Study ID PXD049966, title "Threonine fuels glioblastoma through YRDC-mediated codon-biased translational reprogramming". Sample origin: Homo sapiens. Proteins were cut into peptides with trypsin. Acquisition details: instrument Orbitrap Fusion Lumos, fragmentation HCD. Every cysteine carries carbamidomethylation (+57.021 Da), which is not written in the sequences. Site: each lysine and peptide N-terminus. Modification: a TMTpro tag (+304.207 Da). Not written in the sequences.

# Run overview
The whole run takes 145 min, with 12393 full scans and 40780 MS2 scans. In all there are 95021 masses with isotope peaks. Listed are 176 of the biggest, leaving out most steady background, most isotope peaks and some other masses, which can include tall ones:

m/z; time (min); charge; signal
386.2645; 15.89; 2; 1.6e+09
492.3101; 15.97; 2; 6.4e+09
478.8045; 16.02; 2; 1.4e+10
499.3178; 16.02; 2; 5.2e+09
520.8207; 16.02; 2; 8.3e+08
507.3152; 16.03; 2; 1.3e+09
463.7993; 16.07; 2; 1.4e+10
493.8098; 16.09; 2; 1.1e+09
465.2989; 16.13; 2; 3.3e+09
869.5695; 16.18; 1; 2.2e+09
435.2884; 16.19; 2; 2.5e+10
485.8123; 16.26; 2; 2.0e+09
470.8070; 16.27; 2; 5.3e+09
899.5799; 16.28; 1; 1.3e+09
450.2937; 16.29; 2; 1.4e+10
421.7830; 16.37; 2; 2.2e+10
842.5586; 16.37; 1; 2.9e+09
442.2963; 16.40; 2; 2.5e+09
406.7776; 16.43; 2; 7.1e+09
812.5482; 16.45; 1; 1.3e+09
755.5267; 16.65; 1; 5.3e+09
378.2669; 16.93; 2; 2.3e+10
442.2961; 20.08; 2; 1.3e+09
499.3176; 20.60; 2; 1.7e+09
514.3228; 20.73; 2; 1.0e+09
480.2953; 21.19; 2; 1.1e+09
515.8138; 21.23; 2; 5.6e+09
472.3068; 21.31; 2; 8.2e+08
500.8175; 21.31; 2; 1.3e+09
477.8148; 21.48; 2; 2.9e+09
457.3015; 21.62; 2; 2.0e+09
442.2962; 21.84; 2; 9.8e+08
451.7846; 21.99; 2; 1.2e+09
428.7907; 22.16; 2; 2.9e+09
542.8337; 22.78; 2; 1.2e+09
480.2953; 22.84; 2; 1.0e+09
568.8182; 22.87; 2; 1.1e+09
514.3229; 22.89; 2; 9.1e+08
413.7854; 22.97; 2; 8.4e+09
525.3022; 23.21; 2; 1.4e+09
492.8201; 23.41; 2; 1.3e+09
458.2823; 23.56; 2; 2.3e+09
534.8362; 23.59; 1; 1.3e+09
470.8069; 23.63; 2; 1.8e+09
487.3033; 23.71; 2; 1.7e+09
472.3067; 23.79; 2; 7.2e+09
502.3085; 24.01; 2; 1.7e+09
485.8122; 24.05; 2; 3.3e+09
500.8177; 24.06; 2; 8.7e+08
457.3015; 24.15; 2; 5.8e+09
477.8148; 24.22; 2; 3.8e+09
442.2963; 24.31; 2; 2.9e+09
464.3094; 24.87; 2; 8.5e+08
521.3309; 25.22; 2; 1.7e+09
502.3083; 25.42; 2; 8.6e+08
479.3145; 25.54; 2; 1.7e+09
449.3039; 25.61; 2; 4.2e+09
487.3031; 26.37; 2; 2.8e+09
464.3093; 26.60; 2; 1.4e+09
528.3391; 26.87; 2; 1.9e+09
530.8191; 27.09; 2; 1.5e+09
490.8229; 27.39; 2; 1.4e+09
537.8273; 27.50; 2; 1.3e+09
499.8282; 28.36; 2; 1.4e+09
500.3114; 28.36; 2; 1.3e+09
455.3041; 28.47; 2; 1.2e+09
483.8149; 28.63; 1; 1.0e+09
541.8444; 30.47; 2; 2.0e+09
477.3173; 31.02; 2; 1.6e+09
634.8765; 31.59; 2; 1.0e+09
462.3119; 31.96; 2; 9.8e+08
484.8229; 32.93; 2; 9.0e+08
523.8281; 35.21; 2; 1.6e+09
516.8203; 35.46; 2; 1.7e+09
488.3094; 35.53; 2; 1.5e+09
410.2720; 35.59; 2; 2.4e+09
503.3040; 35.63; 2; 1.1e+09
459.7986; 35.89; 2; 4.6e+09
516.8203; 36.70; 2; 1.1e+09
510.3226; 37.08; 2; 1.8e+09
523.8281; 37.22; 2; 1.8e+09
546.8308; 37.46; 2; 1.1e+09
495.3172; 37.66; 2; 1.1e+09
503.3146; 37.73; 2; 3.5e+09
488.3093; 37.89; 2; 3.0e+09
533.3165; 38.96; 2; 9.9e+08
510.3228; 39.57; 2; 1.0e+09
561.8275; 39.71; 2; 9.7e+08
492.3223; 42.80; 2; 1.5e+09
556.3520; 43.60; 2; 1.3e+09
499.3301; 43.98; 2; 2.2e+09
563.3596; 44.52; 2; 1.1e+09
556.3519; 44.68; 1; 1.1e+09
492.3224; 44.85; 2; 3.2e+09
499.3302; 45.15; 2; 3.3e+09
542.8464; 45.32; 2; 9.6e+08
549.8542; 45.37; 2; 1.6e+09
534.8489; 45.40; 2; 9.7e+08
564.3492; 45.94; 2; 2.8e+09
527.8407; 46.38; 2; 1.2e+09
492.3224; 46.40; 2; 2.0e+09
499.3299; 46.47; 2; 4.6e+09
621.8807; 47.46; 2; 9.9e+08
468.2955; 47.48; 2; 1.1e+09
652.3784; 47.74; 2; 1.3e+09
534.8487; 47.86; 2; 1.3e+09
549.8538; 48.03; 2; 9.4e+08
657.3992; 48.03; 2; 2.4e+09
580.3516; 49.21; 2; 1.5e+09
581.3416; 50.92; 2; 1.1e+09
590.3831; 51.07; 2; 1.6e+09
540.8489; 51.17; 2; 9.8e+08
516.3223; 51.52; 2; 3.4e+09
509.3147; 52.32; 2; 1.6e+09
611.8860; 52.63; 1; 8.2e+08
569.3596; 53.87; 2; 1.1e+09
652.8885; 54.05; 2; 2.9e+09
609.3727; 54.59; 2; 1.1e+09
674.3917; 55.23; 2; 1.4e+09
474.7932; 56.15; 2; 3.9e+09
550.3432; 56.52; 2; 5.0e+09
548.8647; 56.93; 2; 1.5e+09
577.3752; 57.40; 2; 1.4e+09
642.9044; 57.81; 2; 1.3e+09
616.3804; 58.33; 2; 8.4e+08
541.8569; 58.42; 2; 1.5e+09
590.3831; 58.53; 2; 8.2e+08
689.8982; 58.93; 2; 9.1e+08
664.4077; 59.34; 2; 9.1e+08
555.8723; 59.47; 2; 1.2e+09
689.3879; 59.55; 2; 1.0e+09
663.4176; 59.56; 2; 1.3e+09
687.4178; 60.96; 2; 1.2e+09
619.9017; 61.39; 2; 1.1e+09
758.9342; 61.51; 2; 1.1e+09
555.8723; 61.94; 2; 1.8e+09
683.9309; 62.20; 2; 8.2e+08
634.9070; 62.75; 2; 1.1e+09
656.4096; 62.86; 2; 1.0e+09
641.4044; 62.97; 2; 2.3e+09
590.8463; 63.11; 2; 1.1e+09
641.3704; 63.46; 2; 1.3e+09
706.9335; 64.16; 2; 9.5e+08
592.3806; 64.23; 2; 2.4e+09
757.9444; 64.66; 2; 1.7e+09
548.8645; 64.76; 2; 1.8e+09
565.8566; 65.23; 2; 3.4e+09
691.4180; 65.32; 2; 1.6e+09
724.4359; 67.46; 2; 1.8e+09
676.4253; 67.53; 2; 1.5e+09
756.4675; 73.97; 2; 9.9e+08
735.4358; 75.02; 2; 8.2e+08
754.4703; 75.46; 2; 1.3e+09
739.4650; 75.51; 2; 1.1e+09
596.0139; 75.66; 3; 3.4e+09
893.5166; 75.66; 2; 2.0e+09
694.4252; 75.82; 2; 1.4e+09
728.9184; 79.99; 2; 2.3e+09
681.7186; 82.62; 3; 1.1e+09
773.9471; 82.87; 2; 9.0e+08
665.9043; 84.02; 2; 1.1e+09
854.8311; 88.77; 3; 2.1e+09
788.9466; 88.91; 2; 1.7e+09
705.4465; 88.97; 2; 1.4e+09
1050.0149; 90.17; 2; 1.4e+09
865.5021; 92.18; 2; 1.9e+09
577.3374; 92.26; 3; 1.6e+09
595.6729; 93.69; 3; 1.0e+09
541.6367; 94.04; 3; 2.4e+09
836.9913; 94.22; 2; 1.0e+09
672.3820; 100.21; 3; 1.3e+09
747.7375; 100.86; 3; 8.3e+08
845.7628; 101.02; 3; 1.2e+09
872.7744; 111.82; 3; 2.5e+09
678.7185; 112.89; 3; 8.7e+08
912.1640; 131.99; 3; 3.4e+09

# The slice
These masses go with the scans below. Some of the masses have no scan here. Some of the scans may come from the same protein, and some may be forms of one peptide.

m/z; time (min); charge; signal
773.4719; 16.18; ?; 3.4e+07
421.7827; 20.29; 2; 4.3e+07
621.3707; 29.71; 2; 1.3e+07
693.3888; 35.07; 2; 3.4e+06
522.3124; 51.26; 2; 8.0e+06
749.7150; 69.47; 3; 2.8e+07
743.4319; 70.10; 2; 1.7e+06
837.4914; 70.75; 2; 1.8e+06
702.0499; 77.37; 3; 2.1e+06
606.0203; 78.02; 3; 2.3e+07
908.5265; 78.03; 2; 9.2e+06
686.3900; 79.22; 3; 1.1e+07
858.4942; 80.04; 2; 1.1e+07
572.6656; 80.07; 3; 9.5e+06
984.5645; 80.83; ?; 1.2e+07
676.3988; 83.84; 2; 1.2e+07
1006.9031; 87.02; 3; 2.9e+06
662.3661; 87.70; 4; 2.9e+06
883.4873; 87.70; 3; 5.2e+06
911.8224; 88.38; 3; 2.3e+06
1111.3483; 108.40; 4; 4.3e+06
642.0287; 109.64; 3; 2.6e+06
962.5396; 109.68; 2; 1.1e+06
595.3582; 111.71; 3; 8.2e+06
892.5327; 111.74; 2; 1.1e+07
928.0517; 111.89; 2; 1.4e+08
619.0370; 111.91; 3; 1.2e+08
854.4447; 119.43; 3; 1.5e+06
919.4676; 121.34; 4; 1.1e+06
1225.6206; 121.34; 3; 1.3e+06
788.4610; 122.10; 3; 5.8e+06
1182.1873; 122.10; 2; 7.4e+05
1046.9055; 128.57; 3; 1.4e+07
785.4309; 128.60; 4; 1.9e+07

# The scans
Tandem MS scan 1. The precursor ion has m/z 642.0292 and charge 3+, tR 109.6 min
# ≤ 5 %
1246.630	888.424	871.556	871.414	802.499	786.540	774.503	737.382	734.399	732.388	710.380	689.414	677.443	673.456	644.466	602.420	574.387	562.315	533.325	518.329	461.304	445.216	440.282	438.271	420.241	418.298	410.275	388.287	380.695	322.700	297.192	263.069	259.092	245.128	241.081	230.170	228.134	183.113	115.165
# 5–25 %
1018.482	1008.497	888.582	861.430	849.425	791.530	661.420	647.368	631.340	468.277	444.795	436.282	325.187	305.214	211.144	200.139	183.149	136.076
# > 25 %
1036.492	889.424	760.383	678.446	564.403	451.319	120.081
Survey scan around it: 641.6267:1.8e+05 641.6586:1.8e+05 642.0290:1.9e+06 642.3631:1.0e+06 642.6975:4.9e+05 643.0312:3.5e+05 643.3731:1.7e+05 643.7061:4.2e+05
Best candidate: YYEEFPINLK
Match probability: 0.99
Annotated peaks:
ion	m/z
y(1)	451.319
y(2)	564.403
y(3)	678.446
y(4)	791.530
y(5)	888.582
y(5)^2	444.795
y(6)^2	518.329
y(8)^2	647.368
b(1)	468.277
b(2)	631.340
b(3)	760.383
b(4)	889.424
b(5)	1036.492
b(7)	1246.630
y(3)-NH3	661.420
y(4)-NH3	774.503
y(5)-NH3	871.556
y(5)-NH3^2	436.282
b(4)-H2O	871.414
b(5)-H2O	1018.482
a(1)	440.282
a(3)	732.388
a(4)	861.430
a(5)	1008.497
PI-CO internal	183.149
IN-CO internal	200.139
PI internal	211.144
IN internal	228.134
EE-H2O internal	241.081
FP internal	245.128
EE internal	259.092
PIN internal	325.187
PINL internal	438.271
immonium F	120.081
immonium Y	136.076
cleaved tag	305.214

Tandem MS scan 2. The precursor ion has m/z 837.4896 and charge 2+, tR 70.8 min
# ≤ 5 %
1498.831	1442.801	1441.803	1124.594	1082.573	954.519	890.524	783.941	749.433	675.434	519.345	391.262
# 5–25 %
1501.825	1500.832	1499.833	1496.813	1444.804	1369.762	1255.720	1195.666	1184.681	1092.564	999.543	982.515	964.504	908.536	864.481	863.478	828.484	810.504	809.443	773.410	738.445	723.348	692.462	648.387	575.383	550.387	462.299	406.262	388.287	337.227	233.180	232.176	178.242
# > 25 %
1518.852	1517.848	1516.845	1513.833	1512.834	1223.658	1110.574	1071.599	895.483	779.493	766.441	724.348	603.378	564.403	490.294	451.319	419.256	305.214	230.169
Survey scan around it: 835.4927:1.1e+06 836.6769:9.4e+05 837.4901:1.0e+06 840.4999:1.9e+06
Best candidate: NALYESQLK
Match probability: 0.99
Annotated peaks:
ion	m/z
y(1)	451.319
y(2)	564.403
y(3)	692.462
y(4)	779.493
y(5)	908.536
y(6)	1071.599
y(7)	1184.681
y(8)	1255.720
b(1)	419.256
b(2)	490.294
b(3)	603.378
b(4)	766.441
b(5)	895.483
b(6)	982.515
b(7)	1110.574
b(8)	1223.658
y(3)-NH3	675.434
y(5)-H2O	890.524
b(6)-H2O	964.504
b(7)-H2O	1092.564
a(1)	391.262
a(2)	462.299
a(3)	575.383
a(4)	738.445
a(6)	954.519
a(7)	1082.573
a(8)	1195.666
precursor-H2O^2	828.484
cleaved tag	305.214

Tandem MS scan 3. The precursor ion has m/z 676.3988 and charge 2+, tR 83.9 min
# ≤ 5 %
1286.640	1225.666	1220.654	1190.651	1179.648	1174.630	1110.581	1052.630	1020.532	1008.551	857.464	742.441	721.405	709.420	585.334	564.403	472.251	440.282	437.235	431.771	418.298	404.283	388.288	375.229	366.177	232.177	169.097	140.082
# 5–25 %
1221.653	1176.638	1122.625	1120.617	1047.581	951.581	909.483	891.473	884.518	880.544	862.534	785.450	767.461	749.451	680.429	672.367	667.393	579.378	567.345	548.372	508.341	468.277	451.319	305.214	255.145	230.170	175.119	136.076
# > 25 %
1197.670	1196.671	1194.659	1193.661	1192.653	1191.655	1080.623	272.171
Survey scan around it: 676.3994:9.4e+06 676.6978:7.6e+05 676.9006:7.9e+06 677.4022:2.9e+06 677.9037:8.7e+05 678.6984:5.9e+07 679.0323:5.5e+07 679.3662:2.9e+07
Best candidate: YVISLAEPR
Match probability: 0.99
Annotated peaks:
ion	m/z
y(1)	175.119
y(2)	272.171
y(4)	472.251
y(5)	585.334
y(6)	672.367
y(7)	785.450
y(8)	884.518
b(1)	468.277
b(2)	567.345
b(3)	680.429
b(4)	767.461
b(5)	880.544
b(6)	951.581
b(7)	1080.623
y(2)-NH3	255.145
b(4)-H2O	749.451
b(5)-H2O	862.534
a(1)	440.282
a(7)	1052.630
precursor-H2O^2	667.393
immonium Y	136.076
cleaved tag	305.214

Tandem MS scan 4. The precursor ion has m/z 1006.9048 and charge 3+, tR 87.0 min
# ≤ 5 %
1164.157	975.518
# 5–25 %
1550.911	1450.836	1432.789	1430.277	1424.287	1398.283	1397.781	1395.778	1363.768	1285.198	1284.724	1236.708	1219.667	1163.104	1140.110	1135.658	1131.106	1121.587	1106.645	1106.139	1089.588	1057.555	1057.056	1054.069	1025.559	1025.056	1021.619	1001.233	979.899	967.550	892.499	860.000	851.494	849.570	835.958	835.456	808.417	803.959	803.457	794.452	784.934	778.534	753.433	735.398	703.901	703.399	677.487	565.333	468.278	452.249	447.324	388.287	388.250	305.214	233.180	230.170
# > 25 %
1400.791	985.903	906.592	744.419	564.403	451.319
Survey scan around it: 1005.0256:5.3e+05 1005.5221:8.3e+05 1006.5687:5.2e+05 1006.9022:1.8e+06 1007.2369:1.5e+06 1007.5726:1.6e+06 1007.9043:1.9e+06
Best candidate: M(ox)IQDGKGDVTITNDGATILK
Match probability: 0.99
Annotated peaks:
ion	m/z
y(1)	451.319
y(2)	564.403
y(3)	677.487
y(4)	778.534
y(5)	849.570
y(6)	906.592
y(7)	1021.619
y(8)	1135.658
y(9)	1236.708
y(11)	1450.836
y(16)^2	1106.139
b(1)	452.249
b(2)	565.333
b(4)	808.417
b(8)^2	735.398
b(9)^2	784.934
b(10)^2	835.456
b(14)^2	1057.056
b(4)-CH4SO	744.419
b(17)-NH3^2	1163.104
precursor-NH3^3	1001.233
cleaved tag	305.214
b(10)^2 13C	835.958
b(14)^2 13C	1057.555

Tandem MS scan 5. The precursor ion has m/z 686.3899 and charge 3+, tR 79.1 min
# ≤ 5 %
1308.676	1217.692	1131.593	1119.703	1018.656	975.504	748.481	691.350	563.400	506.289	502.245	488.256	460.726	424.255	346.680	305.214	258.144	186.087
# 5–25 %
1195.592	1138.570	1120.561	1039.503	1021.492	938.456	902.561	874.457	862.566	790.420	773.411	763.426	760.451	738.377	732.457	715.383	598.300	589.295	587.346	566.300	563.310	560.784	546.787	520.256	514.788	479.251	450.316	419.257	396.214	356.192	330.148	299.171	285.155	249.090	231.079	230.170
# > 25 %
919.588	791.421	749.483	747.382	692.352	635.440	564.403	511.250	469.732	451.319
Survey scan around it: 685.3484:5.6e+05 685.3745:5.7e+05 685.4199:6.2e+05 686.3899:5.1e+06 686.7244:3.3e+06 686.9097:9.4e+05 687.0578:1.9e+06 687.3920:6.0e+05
Best candidate: NSGEVM(ox)TVGINAIK
Match probability: 0.99
Annotated peaks:
ion	m/z
y(1)	451.319
y(2)	564.403
y(3)	635.440
y(4)	749.483
y(5)	862.566
y(6)	919.588
y(7)	1018.656
y(8)	1119.703
b(1)	419.257
b(2)	506.289
b(3)	563.310
b(4)	692.352
b(5)	791.421
b(6)	938.456
b(7)	1039.503
b(8)	1138.570
b(9)	1195.592
b(10)	1308.676
y(4)-NH3	732.457
y(6)-NH3	902.561
b(5)-H2O	773.411
b(6)-CH4SO	874.457
b(7)-CH4SO	975.504
b(7)-H2O	1021.492
b(8)-H2O	1120.561
b(9)-CH4SO	1131.593
a(5)	763.426
NA internal	186.087
M(ox)T-H2O internal	231.079
M(ox)T internal	249.090
TVG internal	258.144
GIN internal	285.155
INA internal	299.171
GINA internal	356.192
cleaved tag	305.214

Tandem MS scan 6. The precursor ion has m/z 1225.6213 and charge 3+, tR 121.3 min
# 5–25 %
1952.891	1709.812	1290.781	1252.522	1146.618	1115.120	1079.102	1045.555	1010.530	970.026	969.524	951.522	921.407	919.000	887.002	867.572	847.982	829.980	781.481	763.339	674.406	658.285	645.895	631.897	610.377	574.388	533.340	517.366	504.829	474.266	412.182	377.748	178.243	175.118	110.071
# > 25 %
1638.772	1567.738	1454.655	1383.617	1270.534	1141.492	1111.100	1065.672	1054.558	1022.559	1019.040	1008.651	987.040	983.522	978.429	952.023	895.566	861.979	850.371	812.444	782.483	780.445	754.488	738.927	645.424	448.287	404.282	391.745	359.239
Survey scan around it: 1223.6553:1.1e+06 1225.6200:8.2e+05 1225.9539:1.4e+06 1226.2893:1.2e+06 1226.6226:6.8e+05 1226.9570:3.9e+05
Best candidate: VLGAHILGPGAGEM(ox)VNEAALALEYGASCEDIAR
Match probability: 0.99
Annotated peaks:
ion	m/z
y(1)	175.118
y(3)	359.239
y(4)	474.266
y(6)	763.339
y(7)	850.371
y(8)	921.407
y(9)	978.429
y(10)	1141.492
y(11)	1270.534
y(12)	1383.617
y(13)	1454.655
y(14)	1567.738
y(15)	1638.772
y(16)	1709.812
y(18)	1952.891
b(1)	404.282
b(2)	517.366
b(3)	574.388
b(4)	645.424
b(5)	782.483
b(5)^2	391.745
b(6)	895.566
b(6)^2	448.287
b(7)	1008.651
b(7)^2	504.829
b(8)	1065.672
b(8)^2	533.340
b(10)^2	610.377
b(11)	1290.781
b(11)^2	645.895
b(12)^2	674.406
b(13)^2	738.927
b(14)^2	812.444
b(15)^2	861.979
b(16)^2	919.000
b(17)^2	983.522
b(18)^2	1019.040
b(19)^2	1054.558
b(20)^2	1111.100
b(21)^2	1146.618
y(11)-H2O	1252.522
b(18)-NH3^2	1010.530
b(19)-H2O^2	1045.555
a(5)	754.488
a(6)	867.572
PGAGE internal	412.182
immonium H	110.071

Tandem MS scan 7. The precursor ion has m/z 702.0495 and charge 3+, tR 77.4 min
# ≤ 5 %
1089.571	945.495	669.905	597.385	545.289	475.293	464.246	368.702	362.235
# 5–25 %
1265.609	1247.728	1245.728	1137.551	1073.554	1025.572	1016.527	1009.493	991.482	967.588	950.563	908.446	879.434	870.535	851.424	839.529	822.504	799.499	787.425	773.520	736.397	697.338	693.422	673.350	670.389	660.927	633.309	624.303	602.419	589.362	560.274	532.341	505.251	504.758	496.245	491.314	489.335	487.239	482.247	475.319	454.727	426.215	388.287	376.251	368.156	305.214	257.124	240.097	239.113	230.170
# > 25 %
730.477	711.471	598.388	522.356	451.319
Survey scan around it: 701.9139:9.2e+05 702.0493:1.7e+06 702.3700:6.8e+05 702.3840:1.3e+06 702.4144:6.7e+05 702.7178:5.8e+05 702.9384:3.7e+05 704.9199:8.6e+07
Best candidate: GIGGM(ox)DGTQQQIFK
Match probability: 0.99
Annotated peaks:
ion	m/z
y(1)	451.319
y(2)	598.388
y(3)	711.471
y(4)	839.529
y(5)	967.588
b(1)	362.235
b(2)	475.319
b(3)	532.341
b(4)	589.362
b(5)	736.397
b(6)	851.424
b(7)	908.446
b(8)	1009.493
b(9)	1137.551
b(10)	1265.609
y(4)-NH3	822.504
y(5)-NH3	950.563
b(6)-CH4SO	787.425
b(8)-CH4SO	945.495
b(8)-H2O	991.482
b(9)-CH4SO	1073.554
QQ internal	257.124
cleaved tag	305.214

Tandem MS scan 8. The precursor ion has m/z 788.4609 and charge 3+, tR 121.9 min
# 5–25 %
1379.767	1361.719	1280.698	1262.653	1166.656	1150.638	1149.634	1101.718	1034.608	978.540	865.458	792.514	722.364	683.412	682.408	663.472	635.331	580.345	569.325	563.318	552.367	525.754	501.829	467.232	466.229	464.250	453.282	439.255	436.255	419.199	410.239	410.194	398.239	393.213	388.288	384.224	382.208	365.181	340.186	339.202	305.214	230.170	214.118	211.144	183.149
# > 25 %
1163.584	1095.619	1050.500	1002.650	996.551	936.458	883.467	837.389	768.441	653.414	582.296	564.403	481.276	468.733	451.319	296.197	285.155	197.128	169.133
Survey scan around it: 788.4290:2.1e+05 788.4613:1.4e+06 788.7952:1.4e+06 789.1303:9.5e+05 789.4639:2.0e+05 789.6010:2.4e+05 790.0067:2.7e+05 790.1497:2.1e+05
Best candidate: NTDSDVNLVVPLEVIK
Match probability: 0.99
Annotated peaks:
ion	m/z
y(1)	451.319
y(2)	564.403
y(3)	663.472
y(4)	792.514
y(6)	1002.650
y(6)^2	501.829
y(7)	1101.718
b(3)	635.331
b(4)	722.364
b(5)	837.389
b(6)	936.458
b(7)	1050.500
b(8)	1163.584
b(9)	1262.653
b(10)	1361.719
VVP internal	296.197
PLE internal	340.186
VPLE internal	439.255
cleaved tag	305.214

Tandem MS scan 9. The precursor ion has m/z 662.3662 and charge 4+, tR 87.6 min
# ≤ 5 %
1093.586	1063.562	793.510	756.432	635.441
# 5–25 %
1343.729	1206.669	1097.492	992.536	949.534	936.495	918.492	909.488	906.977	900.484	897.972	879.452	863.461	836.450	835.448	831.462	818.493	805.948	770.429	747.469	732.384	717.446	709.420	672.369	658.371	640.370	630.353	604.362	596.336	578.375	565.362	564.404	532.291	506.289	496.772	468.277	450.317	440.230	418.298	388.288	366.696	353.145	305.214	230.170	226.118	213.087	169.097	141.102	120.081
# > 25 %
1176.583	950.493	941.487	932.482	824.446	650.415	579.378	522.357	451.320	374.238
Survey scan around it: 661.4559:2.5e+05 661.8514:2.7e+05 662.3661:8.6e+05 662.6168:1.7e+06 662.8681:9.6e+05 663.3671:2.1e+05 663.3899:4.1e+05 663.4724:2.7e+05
Best candidate: LGELTM(ox)QLHPVADSSPAGAK
Match probability: 0.99
Annotated peaks:
ion	m/z
y(1)	451.320
y(2)	522.357
y(3)	579.378
y(4)	650.415
y(5)	747.469
y(5)^2	374.238
b(1)	418.298
b(3)	604.362
b(4)	717.446
b(5)	818.493
b(7)	1093.586
b(8)	1206.669
b(9)	1343.729
b(9)^2	672.369
b(11)^2	770.429
b(12)^2	805.948
b(13)^2	863.461
b(14)^2	906.977
b(15)^2	950.493
b(14)-H2O^2	897.972
b(15)-H2O^2	941.487
PA-CO internal	141.102
PA internal	169.097
PAG internal	226.118
cleaved tag	305.214

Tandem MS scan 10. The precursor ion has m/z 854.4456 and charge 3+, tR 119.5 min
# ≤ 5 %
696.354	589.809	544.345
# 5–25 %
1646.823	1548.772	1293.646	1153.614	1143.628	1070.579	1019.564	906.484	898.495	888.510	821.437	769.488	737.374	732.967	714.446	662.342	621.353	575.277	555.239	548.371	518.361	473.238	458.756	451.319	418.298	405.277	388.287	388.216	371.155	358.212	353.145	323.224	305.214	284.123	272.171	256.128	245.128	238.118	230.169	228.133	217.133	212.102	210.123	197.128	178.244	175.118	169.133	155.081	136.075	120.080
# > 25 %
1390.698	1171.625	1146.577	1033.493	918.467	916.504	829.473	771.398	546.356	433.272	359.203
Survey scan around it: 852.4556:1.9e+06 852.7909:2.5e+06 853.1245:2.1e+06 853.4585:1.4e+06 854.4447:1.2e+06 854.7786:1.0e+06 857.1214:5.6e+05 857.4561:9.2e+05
Best candidate: QLPADSPGTPFLDFPVTDSPR
Match probability: 0.99
Annotated peaks:
ion	m/z
y(1)	175.118
y(2)	272.171
y(3)	359.203
y(5)	575.277
y(7)	771.398
y(8)	918.467
y(9)	1033.493
y(10)	1146.577
y(11)	1293.646
y(12)	1390.698
y(14)	1548.772
b(1)	433.272
b(2)	546.356
b(4)	714.446
b(5)	829.473
b(6)	916.504
b(8)	1070.579
b(9)	1171.625
y(13)-H2O^2	737.374
b(6)-H2O	898.495
b(9)-H2O	1153.614
a(1)	405.277
a(2)	518.361
a(6)	888.510
a(9)	1143.628
PG internal	155.081
PV-CO internal	169.133
PV internal	197.128
PF-CO internal	217.133
PGT-H2O internal	238.118
PF internal	245.128
PGT internal	256.128
PAD internal	284.123
PFL internal	358.212
PADS internal	371.155
PFLD internal	473.238
immonium F	120.080
cleaved tag	305.214

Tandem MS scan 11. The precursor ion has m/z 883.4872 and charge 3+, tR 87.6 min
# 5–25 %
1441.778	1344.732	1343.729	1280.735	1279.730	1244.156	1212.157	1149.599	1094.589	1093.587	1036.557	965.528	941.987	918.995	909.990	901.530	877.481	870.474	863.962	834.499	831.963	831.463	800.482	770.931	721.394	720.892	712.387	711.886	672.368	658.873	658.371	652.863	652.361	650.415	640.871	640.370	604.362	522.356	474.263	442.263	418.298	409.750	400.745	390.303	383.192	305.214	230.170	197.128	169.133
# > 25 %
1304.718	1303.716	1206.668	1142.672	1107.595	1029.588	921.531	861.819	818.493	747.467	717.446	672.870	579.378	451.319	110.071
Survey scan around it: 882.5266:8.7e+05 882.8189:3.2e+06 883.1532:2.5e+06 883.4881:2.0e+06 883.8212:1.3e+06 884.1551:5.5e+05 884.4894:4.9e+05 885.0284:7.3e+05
Best candidate: LGELTM(ox)QLHPVADSSPAGAK with an M+2 precursor
Match probability: 0.99
Annotated peaks:
ion	m/z
y(1)	451.319
y(2)	522.356
y(3)	579.378
y(4)	650.415
y(5)	747.467
y(6)	834.499
y(7)	921.531
y(8)	1036.557
y(9)	1107.595
y(11)	1303.716
y(11)^2	652.361
b(1)	418.298
b(3)	604.362
b(4)	717.446
b(5)	818.493
b(6)	965.528
b(7)	1093.587
b(8)	1206.668
b(9)	1343.729
b(9)^2	672.368
b(10)^2	720.892
b(5)-H2O	800.482
b(6)-CH4SO	901.530
b(7)-CH4SO	1029.588
b(8)-CH4SO	1142.672
b(9)-CH4SO	1279.730
b(10)-H2O^2	711.886
b(10)-NH3^2	712.387
b(15)-NH3^2	941.987
a(1)	390.303
PV-CO internal	169.133
PV internal	197.128
PVAD internal	383.192
immonium H	110.071
cleaved tag	305.214
y(11)^2 13C	652.863
b(9)^2 13C	672.870
b(10)^2 13C	721.394
b(7) 13C	1094.589
b(9)-CH4SO 13C	1280.735
y(11) 13C	1304.718
b(9) 13C	1344.732

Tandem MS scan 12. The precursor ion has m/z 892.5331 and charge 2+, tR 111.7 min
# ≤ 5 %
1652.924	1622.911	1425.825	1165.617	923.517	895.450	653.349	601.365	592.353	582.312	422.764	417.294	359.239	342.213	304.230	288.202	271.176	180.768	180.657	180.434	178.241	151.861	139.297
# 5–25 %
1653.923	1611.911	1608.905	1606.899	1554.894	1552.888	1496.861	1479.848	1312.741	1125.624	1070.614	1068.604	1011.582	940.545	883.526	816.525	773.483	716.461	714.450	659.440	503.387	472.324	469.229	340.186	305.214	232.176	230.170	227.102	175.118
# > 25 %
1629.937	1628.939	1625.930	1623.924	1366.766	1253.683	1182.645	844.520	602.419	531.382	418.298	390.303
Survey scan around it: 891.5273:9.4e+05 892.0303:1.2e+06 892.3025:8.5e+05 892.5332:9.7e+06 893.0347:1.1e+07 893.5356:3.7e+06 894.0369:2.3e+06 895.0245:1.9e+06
Best candidate: LIAGGGAPEIELALR
Match probability: 0.99
Annotated peaks:
ion	m/z
y(1)	175.118
y(2)	288.202
y(3)	359.239
y(4)	472.324
y(5)	601.365
y(6)	714.450
y(8)	940.545
y(9)	1011.582
y(10)	1068.604
y(11)	1125.624
y(12)	1182.645
y(13)	1253.683
y(14)	1366.766
b(1)	418.298
b(2)	531.382
b(3)	602.419
b(4)	659.440
b(5)	716.461
b(6)	773.483
b(7)	844.520
b(9)	1070.614
b(11)	1312.741
b(12)	1425.825
b(13)	1496.861
y(2)-NH3	271.176
y(3)-NH3	342.213
y(8)-NH3	923.517
y(12)-NH3	1165.617
a(1)	390.303
a(2)	503.387
a(7)	816.525
precursor-H2O^2	883.526
PE internal	227.102
PEI internal	340.186
PEIE internal	469.229
PEIEL internal	582.312
PEIELA internal	653.349
cleaved tag	305.214

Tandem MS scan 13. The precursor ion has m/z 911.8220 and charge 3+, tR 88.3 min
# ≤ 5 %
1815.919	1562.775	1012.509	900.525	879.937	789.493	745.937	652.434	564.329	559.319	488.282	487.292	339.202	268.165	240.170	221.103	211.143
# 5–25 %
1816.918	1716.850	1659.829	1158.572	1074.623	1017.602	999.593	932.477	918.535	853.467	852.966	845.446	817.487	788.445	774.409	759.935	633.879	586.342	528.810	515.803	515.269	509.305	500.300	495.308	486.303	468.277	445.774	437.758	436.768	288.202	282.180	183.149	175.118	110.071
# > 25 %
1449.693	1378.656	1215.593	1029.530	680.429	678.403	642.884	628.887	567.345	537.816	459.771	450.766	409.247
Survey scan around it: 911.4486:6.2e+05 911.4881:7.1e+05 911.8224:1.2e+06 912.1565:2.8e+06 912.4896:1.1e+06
Best candidate: YVIHTVGPIAYGEPSASQAAELR
Match probability: 0.99
Annotated peaks:
ion	m/z
y(1)	175.118
y(2)	288.202
y(4)	488.282
y(5)	559.319
y(7)	774.409
y(8)	845.446
y(9)	932.477
y(10)	1029.530
y(10)^2	515.269
y(11)	1158.572
y(12)	1215.593
y(13)	1378.656
y(14)	1449.693
y(15)	1562.775
y(16)	1659.829
y(17)	1716.850
y(18)	1815.919
b(1)	468.277
b(2)	567.345
b(3)	680.429
b(4)	817.487
b(4)^2	409.247
b(5)	918.535
b(5)^2	459.771
b(6)	1017.602
b(6)^2	509.305
b(7)	1074.623
b(7)^2	537.816
b(8)^2	586.342
b(9)^2	642.884
b(10)^2	678.403
b(11)^2	759.935
b(12)^2	788.445
b(13)^2	852.966
y(10)-NH3	1012.509
b(5)-H2O	900.525
b(5)-H2O^2	450.766
b(6)-H2O	999.593
b(6)-H2O^2	500.300
b(7)-H2O^2	528.810
b(9)-H2O^2	633.879
a(3)	652.434
a(4)	789.493
PI-CO internal	183.149
PI internal	211.143
GPI internal	268.165
PIA internal	282.180
GPIA internal	339.202
immonium H	110.071
b(13)^2 13C	853.467
y(18) 13C	1816.918

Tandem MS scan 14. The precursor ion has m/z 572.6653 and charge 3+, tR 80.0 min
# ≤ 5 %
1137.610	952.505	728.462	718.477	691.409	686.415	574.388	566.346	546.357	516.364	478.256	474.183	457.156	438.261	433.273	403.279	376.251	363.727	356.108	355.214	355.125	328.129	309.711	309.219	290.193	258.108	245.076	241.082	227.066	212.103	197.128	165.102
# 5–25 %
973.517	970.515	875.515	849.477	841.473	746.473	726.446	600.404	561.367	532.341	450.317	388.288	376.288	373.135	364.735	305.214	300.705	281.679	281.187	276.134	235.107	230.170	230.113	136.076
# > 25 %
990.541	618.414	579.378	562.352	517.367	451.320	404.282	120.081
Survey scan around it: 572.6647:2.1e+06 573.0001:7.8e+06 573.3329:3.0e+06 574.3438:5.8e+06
Best candidate: VLTQEDFQK
Match probability: 0.99
Annotated peaks:
ion	m/z
y(1)	451.320
y(2)	579.378
y(2)^2	290.193
y(3)	726.446
y(3)^2	363.727
y(4)	841.473
y(5)	970.515
b(1)	404.282
b(2)	517.367
b(3)	618.414
b(4)	746.473
b(5)	875.515
b(6)	990.541
b(7)	1137.610
y(2)-H2O	561.367
y(2)-NH3	562.352
y(2)-NH3^2	281.679
y(3)-NH3^2	355.214
y(5)-H2O	952.505
b(3)-H2O	600.404
b(4)-H2O	728.462
b(6)-NH3	973.517
a(1)	376.288
a(4)	718.477
TQ-H2O internal	212.103
ED-H2O internal	227.066
TQ internal	230.113
ED internal	245.076
QE internal	258.108
FQ internal	276.134
QED-H2O internal	355.125
QED internal	373.135
TQED internal	474.183
immonium F	120.081
cleaved tag	305.214

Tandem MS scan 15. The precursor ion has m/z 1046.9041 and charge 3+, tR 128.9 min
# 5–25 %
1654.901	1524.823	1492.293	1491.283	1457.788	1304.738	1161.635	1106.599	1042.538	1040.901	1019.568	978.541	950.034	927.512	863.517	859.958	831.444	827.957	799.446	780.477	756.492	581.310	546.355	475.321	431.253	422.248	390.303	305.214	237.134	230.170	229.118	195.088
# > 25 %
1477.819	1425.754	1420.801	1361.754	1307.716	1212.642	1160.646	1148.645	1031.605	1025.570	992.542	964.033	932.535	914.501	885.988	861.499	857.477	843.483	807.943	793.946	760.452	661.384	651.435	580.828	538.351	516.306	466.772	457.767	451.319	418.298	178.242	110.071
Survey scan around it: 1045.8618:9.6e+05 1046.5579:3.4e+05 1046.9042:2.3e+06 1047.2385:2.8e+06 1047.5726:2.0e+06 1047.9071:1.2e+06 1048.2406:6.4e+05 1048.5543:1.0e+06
Best candidate: LGADVTAVEFLGHVGGVGIDM(ox)EISK
Match probability: 0.99
Annotated peaks:
ion	m/z
y(1)	451.319
y(2)	538.351
y(3)	651.435
y(4)	780.477
y(5)	927.512
y(6)	1042.538
y(8)	1212.642
y(11)	1425.754
y(12)	1524.823
y(13)^2	831.444
y(14)^2	859.958
b(1)	418.298
b(2)	475.321
b(3)	546.355
b(4)	661.384
b(5)	760.452
b(6)	861.499
b(7)	932.535
b(8)	1031.605
b(9)	1160.646
b(10)	1307.716
b(11)	1420.801
b(12)	1477.819
b(13)^2	807.943
b(14)^2	857.477
b(15)^2	885.988
b(16)^2	914.501
b(17)^2	964.033
b(18)^2	992.542
b(20)^2	1106.599
y(5)-CH4SO	863.517
y(6)-CH4SO	978.541
y(8)-CH4SO	1148.645
y(10)-CH4SO	1304.738
y(11)-CH4SO	1361.754
y(13)-CH4SO^2	799.446
y(14)-CH4SO	1654.901
y(14)-CH4SO^2	827.957
b(6)-H2O	843.483
a(1)	390.303
precursor-CH4SO^3	1025.570
precursor-H2O^3	1040.901
GH internal	195.088
VE internal	229.118
HV internal	237.134
immonium H	110.071
cleaved tag	305.214

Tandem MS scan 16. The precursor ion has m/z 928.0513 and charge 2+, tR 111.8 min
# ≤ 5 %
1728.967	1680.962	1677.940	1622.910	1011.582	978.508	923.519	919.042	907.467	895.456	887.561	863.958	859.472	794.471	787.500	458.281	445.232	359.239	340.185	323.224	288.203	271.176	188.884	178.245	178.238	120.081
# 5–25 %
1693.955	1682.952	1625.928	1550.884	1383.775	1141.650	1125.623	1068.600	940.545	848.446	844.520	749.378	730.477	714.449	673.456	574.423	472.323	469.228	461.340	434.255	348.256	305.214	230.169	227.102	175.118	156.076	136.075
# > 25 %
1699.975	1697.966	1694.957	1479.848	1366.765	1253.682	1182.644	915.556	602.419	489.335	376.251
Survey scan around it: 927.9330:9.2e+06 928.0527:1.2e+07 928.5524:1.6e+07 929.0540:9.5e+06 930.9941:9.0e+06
Against scan 12, this peptide measures about 71.04 Da heavier. The peaks in common include that scan's y(6), y(8), y(9), y(10), y(11), y(12), y(13) and y(14). Moved by the same mass: that scan's b(1) to 489.335 (b(2) here), b(2) to 602.419 (b(3) here), b(3) to 673.456 (b(4) here), b(4) to 730.477 (b(5) here), b(5) to 787.500 (b(6) here).
Best candidate: ALIAGGGAPEIELALR
Match probability: 0.99
Annotated peaks:
ion	m/z
y(1)	175.118
y(2)	288.203
y(3)	359.239
y(4)	472.323
y(6)	714.449
y(8)	940.545
y(9)	1011.582
y(10)	1068.600
y(11)	1125.623
y(12)	1182.644
y(13)	1253.682
y(14)	1366.765
y(15)	1479.848
b(1)	376.251
b(2)	489.335
b(3)	602.419
b(4)	673.456
b(5)	730.477
b(6)	787.500
b(7)	844.520
b(8)	915.556
b(10)	1141.650
b(12)	1383.775
y(2)-NH3	271.176
y(8)-NH3	923.519
a(1)	348.256
a(2)	461.340
a(3)	574.423
a(8)	887.561
precursor-H2O^2	919.042
PE internal	227.102
PEI internal	340.185
PEIE internal	469.228
cleaved tag	305.214

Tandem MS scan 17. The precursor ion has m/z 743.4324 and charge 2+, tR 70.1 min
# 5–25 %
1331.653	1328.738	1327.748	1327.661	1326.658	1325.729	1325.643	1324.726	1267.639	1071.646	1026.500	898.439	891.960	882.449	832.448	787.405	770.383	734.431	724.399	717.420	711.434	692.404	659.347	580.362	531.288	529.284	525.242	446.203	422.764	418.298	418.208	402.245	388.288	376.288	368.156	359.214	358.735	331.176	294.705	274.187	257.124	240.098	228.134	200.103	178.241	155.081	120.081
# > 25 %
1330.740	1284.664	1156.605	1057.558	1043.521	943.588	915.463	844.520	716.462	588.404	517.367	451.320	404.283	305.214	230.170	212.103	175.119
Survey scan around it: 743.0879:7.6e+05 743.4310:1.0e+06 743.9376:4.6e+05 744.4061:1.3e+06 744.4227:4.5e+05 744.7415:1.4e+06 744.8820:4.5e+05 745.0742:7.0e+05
Best candidate: LQELCSK
Match probability: 0.45
Annotated peaks:
ion	m/z
y(1)	451.320
b(1)	418.298
precursor-H2O^2	734.431
cleaved tag	305.214

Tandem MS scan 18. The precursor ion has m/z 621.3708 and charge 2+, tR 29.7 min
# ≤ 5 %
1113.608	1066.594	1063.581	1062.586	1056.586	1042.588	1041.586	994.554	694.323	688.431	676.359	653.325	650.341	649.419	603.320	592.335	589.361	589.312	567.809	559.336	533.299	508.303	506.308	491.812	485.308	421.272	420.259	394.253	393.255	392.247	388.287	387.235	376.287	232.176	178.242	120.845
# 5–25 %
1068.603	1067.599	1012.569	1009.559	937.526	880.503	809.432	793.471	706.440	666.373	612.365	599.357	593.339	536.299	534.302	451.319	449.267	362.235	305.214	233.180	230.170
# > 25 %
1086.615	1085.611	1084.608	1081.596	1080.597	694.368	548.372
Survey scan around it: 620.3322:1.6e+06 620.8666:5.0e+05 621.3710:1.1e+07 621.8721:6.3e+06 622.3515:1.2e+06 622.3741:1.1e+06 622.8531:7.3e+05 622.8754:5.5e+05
Best candidate: GSSGTPK
Match probability: 0.99
Annotated peaks:
ion	m/z
y(1)	451.319
y(2)	548.372
y(3)	649.419
y(4)	706.440
y(5)	793.471
y(6)	880.503
b(1)	362.235
b(2)	449.267
b(3)	536.299
b(5)	694.368
y(4)-H2O	688.431
b(5)-H2O	676.359
a(2)	421.272
a(3)	508.303
a(5)	666.373
precursor-H2O^2	612.365
cleaved tag	305.214

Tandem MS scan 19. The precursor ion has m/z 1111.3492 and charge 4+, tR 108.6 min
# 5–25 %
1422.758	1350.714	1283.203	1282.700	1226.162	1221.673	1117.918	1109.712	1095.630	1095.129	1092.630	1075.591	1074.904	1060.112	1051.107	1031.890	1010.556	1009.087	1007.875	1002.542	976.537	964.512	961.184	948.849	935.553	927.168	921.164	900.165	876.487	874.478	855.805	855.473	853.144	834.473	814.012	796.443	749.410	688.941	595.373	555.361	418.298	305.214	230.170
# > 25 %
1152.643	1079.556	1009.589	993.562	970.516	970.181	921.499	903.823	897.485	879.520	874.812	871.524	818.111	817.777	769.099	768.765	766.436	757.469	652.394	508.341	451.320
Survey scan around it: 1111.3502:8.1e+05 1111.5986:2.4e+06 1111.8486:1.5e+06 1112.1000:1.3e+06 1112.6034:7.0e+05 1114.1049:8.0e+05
Best candidate: TIGTKPVAHIDQFTADM(ox)LGSAELAEEVNLNGSGK
Match probability: 0.98
Annotated peaks:
ion	m/z
y(1)	451.320
y(2)	508.341
y(3)	595.373
y(4)	652.394
y(5)	766.436
y(6)	879.520
y(7)	993.562
y(8)	1092.630
y(9)	1221.673
y(10)	1350.714
b(5)	1109.712
b(5)^2	555.361
b(8)^2	688.941
b(9)^2	757.469
b(10)^2	814.012
b(11)^2	871.524
b(12)^2	935.553
b(13)^2	1009.087
b(15)^2	1095.129
b(16)^2	1152.643
b(16)^3	768.765
b(17)^2	1226.162
b(17)^3	817.777
b(18)^2	1282.700
b(18)^3	855.473
b(19)^3	874.478
b(21)^3	927.168
b(22)^3	970.181
b(23)^3	1007.875
y(5)-NH3	749.410
y(7)-NH3	976.537
b(14)-NH3^2	1051.107
cleaved tag	305.214
b(16)^3 13C	769.099
b(17)^3 13C	818.111
b(18)^3 13C	855.805
b(19)^3 13C	874.812
b(22)^3 13C	970.516
b(13)^2 13C	1009.589
b(15)^2 13C	1095.630
b(18)^2 13C	1283.203

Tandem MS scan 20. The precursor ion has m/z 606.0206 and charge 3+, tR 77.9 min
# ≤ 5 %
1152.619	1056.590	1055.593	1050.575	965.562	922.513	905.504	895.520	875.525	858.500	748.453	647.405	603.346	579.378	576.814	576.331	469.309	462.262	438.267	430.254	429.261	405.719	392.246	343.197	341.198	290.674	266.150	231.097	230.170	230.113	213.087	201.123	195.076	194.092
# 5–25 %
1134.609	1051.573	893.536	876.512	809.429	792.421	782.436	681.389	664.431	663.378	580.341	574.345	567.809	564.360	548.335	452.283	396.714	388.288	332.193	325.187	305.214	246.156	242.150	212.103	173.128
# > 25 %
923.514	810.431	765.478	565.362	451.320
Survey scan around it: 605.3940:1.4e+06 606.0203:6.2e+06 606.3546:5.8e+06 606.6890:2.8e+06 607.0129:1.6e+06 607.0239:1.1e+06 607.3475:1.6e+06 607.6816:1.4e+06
Best candidate: FQTEIQTVNK
Match probability: 0.99
Annotated peaks:
ion	m/z
y(1)	451.320
y(2)	565.362
y(3)	664.431
y(4)	765.478
y(5)	893.536
b(1)	452.283
b(2)	580.341
b(3)	681.389
b(4)	810.431
b(5)	923.514
b(6)	1051.573
b(7)	1152.619
y(2)-NH3	548.335
y(3)-NH3	647.405
y(4)-NH3	748.453
y(5)-H2O	875.525
y(5)-NH3	876.512
y(5)-H2O^2	438.267
b(3)-H2O	663.378
b(4)-H2O	792.421
b(5)-H2O	905.504
b(7)-H2O	1134.609
a(4)	782.436
a(5)	895.520
TV-CO internal	173.128
TV internal	201.123
QT-H2O internal	212.103
TE-H2O internal	213.087
QT internal	230.113
TE internal	231.097
IQ internal	242.150
IQT-H2O internal	325.187
IQT internal	343.197
cleaved tag	305.214

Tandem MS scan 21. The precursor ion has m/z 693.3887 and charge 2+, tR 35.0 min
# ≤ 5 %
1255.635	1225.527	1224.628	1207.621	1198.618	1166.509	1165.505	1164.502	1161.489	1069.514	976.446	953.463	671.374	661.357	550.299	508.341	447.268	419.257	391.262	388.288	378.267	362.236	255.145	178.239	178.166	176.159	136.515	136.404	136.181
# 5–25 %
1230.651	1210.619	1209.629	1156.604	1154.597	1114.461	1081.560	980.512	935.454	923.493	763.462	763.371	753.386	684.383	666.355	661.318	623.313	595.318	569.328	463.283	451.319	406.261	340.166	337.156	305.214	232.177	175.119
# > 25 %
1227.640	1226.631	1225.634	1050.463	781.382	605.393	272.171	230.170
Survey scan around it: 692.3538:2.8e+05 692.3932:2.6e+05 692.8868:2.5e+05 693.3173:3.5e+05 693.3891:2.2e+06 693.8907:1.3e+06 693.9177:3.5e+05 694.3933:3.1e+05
Best candidate: TGCASPGK
Match probability: 0.99
Annotated peaks:
ion	m/z
y(1)	451.319
y(2)	508.341
y(3)	605.393
y(5)	763.462
y(6)	923.493
y(7)	980.512
b(1)	406.261
b(2)	463.283
b(3)	623.313
b(5)	781.382
b(7)	935.454
b(5)-H2O	763.371
a(1)	378.267
a(3)	595.318
a(5)	753.386
precursor-H2O^2	684.383
cleaved tag	305.214

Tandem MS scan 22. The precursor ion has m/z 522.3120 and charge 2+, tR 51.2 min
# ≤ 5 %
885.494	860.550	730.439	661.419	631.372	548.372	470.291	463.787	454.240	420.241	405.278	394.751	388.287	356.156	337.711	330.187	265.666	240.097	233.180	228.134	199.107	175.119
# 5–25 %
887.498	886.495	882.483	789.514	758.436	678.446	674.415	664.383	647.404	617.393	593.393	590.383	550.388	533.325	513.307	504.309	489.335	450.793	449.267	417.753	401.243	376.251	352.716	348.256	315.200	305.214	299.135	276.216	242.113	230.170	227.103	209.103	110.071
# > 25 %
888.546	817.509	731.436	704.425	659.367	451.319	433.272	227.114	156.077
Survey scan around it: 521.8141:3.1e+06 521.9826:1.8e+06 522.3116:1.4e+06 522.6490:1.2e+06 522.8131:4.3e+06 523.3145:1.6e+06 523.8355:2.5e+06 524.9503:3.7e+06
Best candidate: ALTGGIAH
Match probability: 0.99
Annotated peaks:
ion	m/z
y(1)	156.077
y(2)	227.114
y(5)	454.240
b(1)	376.251
b(2)	489.335
b(3)	590.383
b(4)	647.404
b(5)	704.425
b(6)	817.509
b(7)	888.546
y(2)-H2O	209.103
a(1)	348.256
a(6)	789.514
a(7)	860.550
precursor-H2O^2	513.307
GGI internal	228.134
immonium H	110.071
cleaved tag	305.214

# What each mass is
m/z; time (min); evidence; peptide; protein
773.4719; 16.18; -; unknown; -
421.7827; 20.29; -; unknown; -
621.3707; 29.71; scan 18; GSSGTPK; CMTR1
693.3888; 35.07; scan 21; TGCASPGK; CCT4
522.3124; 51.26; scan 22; ALTGGIAH; DLD
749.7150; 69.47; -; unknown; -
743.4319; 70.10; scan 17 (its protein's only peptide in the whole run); LQELCSK (only a guess); MTRR, if the peptide is right (rests on one peptide)
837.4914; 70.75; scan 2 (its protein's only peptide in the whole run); NALYESQLK; TMEM181 (rests on one peptide)
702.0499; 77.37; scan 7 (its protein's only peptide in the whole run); GIGGM(ox)DGTQQQIFK; FASTKD1 (rests on one peptide)
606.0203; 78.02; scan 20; FQTEIQTVNK; DARS1
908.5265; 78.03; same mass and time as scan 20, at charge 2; FQTEIQTVNK; DARS1
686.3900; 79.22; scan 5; NSGEVM(ox)TVGINAIK; SDAD1
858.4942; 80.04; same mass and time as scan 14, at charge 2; VLTQEDFQK; SDAD1
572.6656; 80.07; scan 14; VLTQEDFQK; SDAD1
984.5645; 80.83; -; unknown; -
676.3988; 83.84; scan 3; YVISLAEPR; DARS1
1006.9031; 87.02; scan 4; M(ox)IQDGKGDVTITNDGATILK; CCT4
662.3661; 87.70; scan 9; LGELTM(ox)QLHPVADSSPAGAK; BACC1
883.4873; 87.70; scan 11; LGELTM(ox)QLHPVADSSPAGAK with an M+2 precursor; BACC1
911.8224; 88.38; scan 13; YVIHTVGPIAYGEPSASQAAELR; MACROD1
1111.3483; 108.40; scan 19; TIGTKPVAHIDQFTADM(ox)LGSAELAEEVNLNGSGK; CCT4
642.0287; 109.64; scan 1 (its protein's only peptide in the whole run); YYEEFPINLK; GALNS (rests on one peptide)
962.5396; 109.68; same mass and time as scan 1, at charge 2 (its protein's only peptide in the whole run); YYEEFPINLK; GALNS (rests on one peptide)
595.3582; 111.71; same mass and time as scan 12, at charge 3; LIAGGGAPEIELALR; CCT4
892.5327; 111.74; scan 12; LIAGGGAPEIELALR; CCT4
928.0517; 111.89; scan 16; ALIAGGGAPEIELALR; CCT4
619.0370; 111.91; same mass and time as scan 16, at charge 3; ALIAGGGAPEIELALR; CCT4
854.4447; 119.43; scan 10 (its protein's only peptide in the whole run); QLPADSPGTPFLDFPVTDSPR; DOP1B (rests on one peptide)
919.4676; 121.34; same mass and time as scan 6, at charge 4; VLGAHILGPGAGEM(ox)VNEAALALEYGASCEDIAR; DLD
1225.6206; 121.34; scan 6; VLGAHILGPGAGEM(ox)VNEAALALEYGASCEDIAR; DLD
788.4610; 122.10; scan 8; NTDSDVNLVVPLEVIK; CMTR1
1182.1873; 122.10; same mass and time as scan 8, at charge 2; NTDSDVNLVVPLEVIK; CMTR1
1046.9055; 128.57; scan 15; LGADVTAVEFLGHVGGVGIDM(ox)EISK; DLD
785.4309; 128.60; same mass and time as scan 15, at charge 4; LGADVTAVEFLGHVGGVGIDM(ox)EISK; DLD

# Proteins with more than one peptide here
- Scans 3 and 20: 2 peptides of Aspartate--tRNA ligase, cytoplasmic (DARS1, P14868). These scans cover residues 143-151 and 321-330 of its 501 residues.
- Scans 4, 12, 16, 19 and 21: 5 peptides of T-complex protein 1 subunit delta (CCT4, P50991). These scans cover residues 60-79, 339-372, 377-384 and 420-435 of its 539 residues.
- Scans 5 and 14: 2 peptides of Protein SDA1 homolog (SDAD1, Q9NVU7). These scans cover residues 386-399 and 550-558 of its 687 residues.
- Scans 6, 15 and 22: 3 peptides of Dihydrolipoyl dehydrogenase, mitochondrial (DLD, P09622). These scans cover residues 133-140, 235-259 and 450-482 of its 509 residues.
- Scans 8 and 18: 2 peptides of Cap-specific mRNA (nucleoside-2'-O-)-methyltransferase 1 (CMTR1, Q8N1G2). These scans cover residues 472-487 and 726-732 of its 835 residues.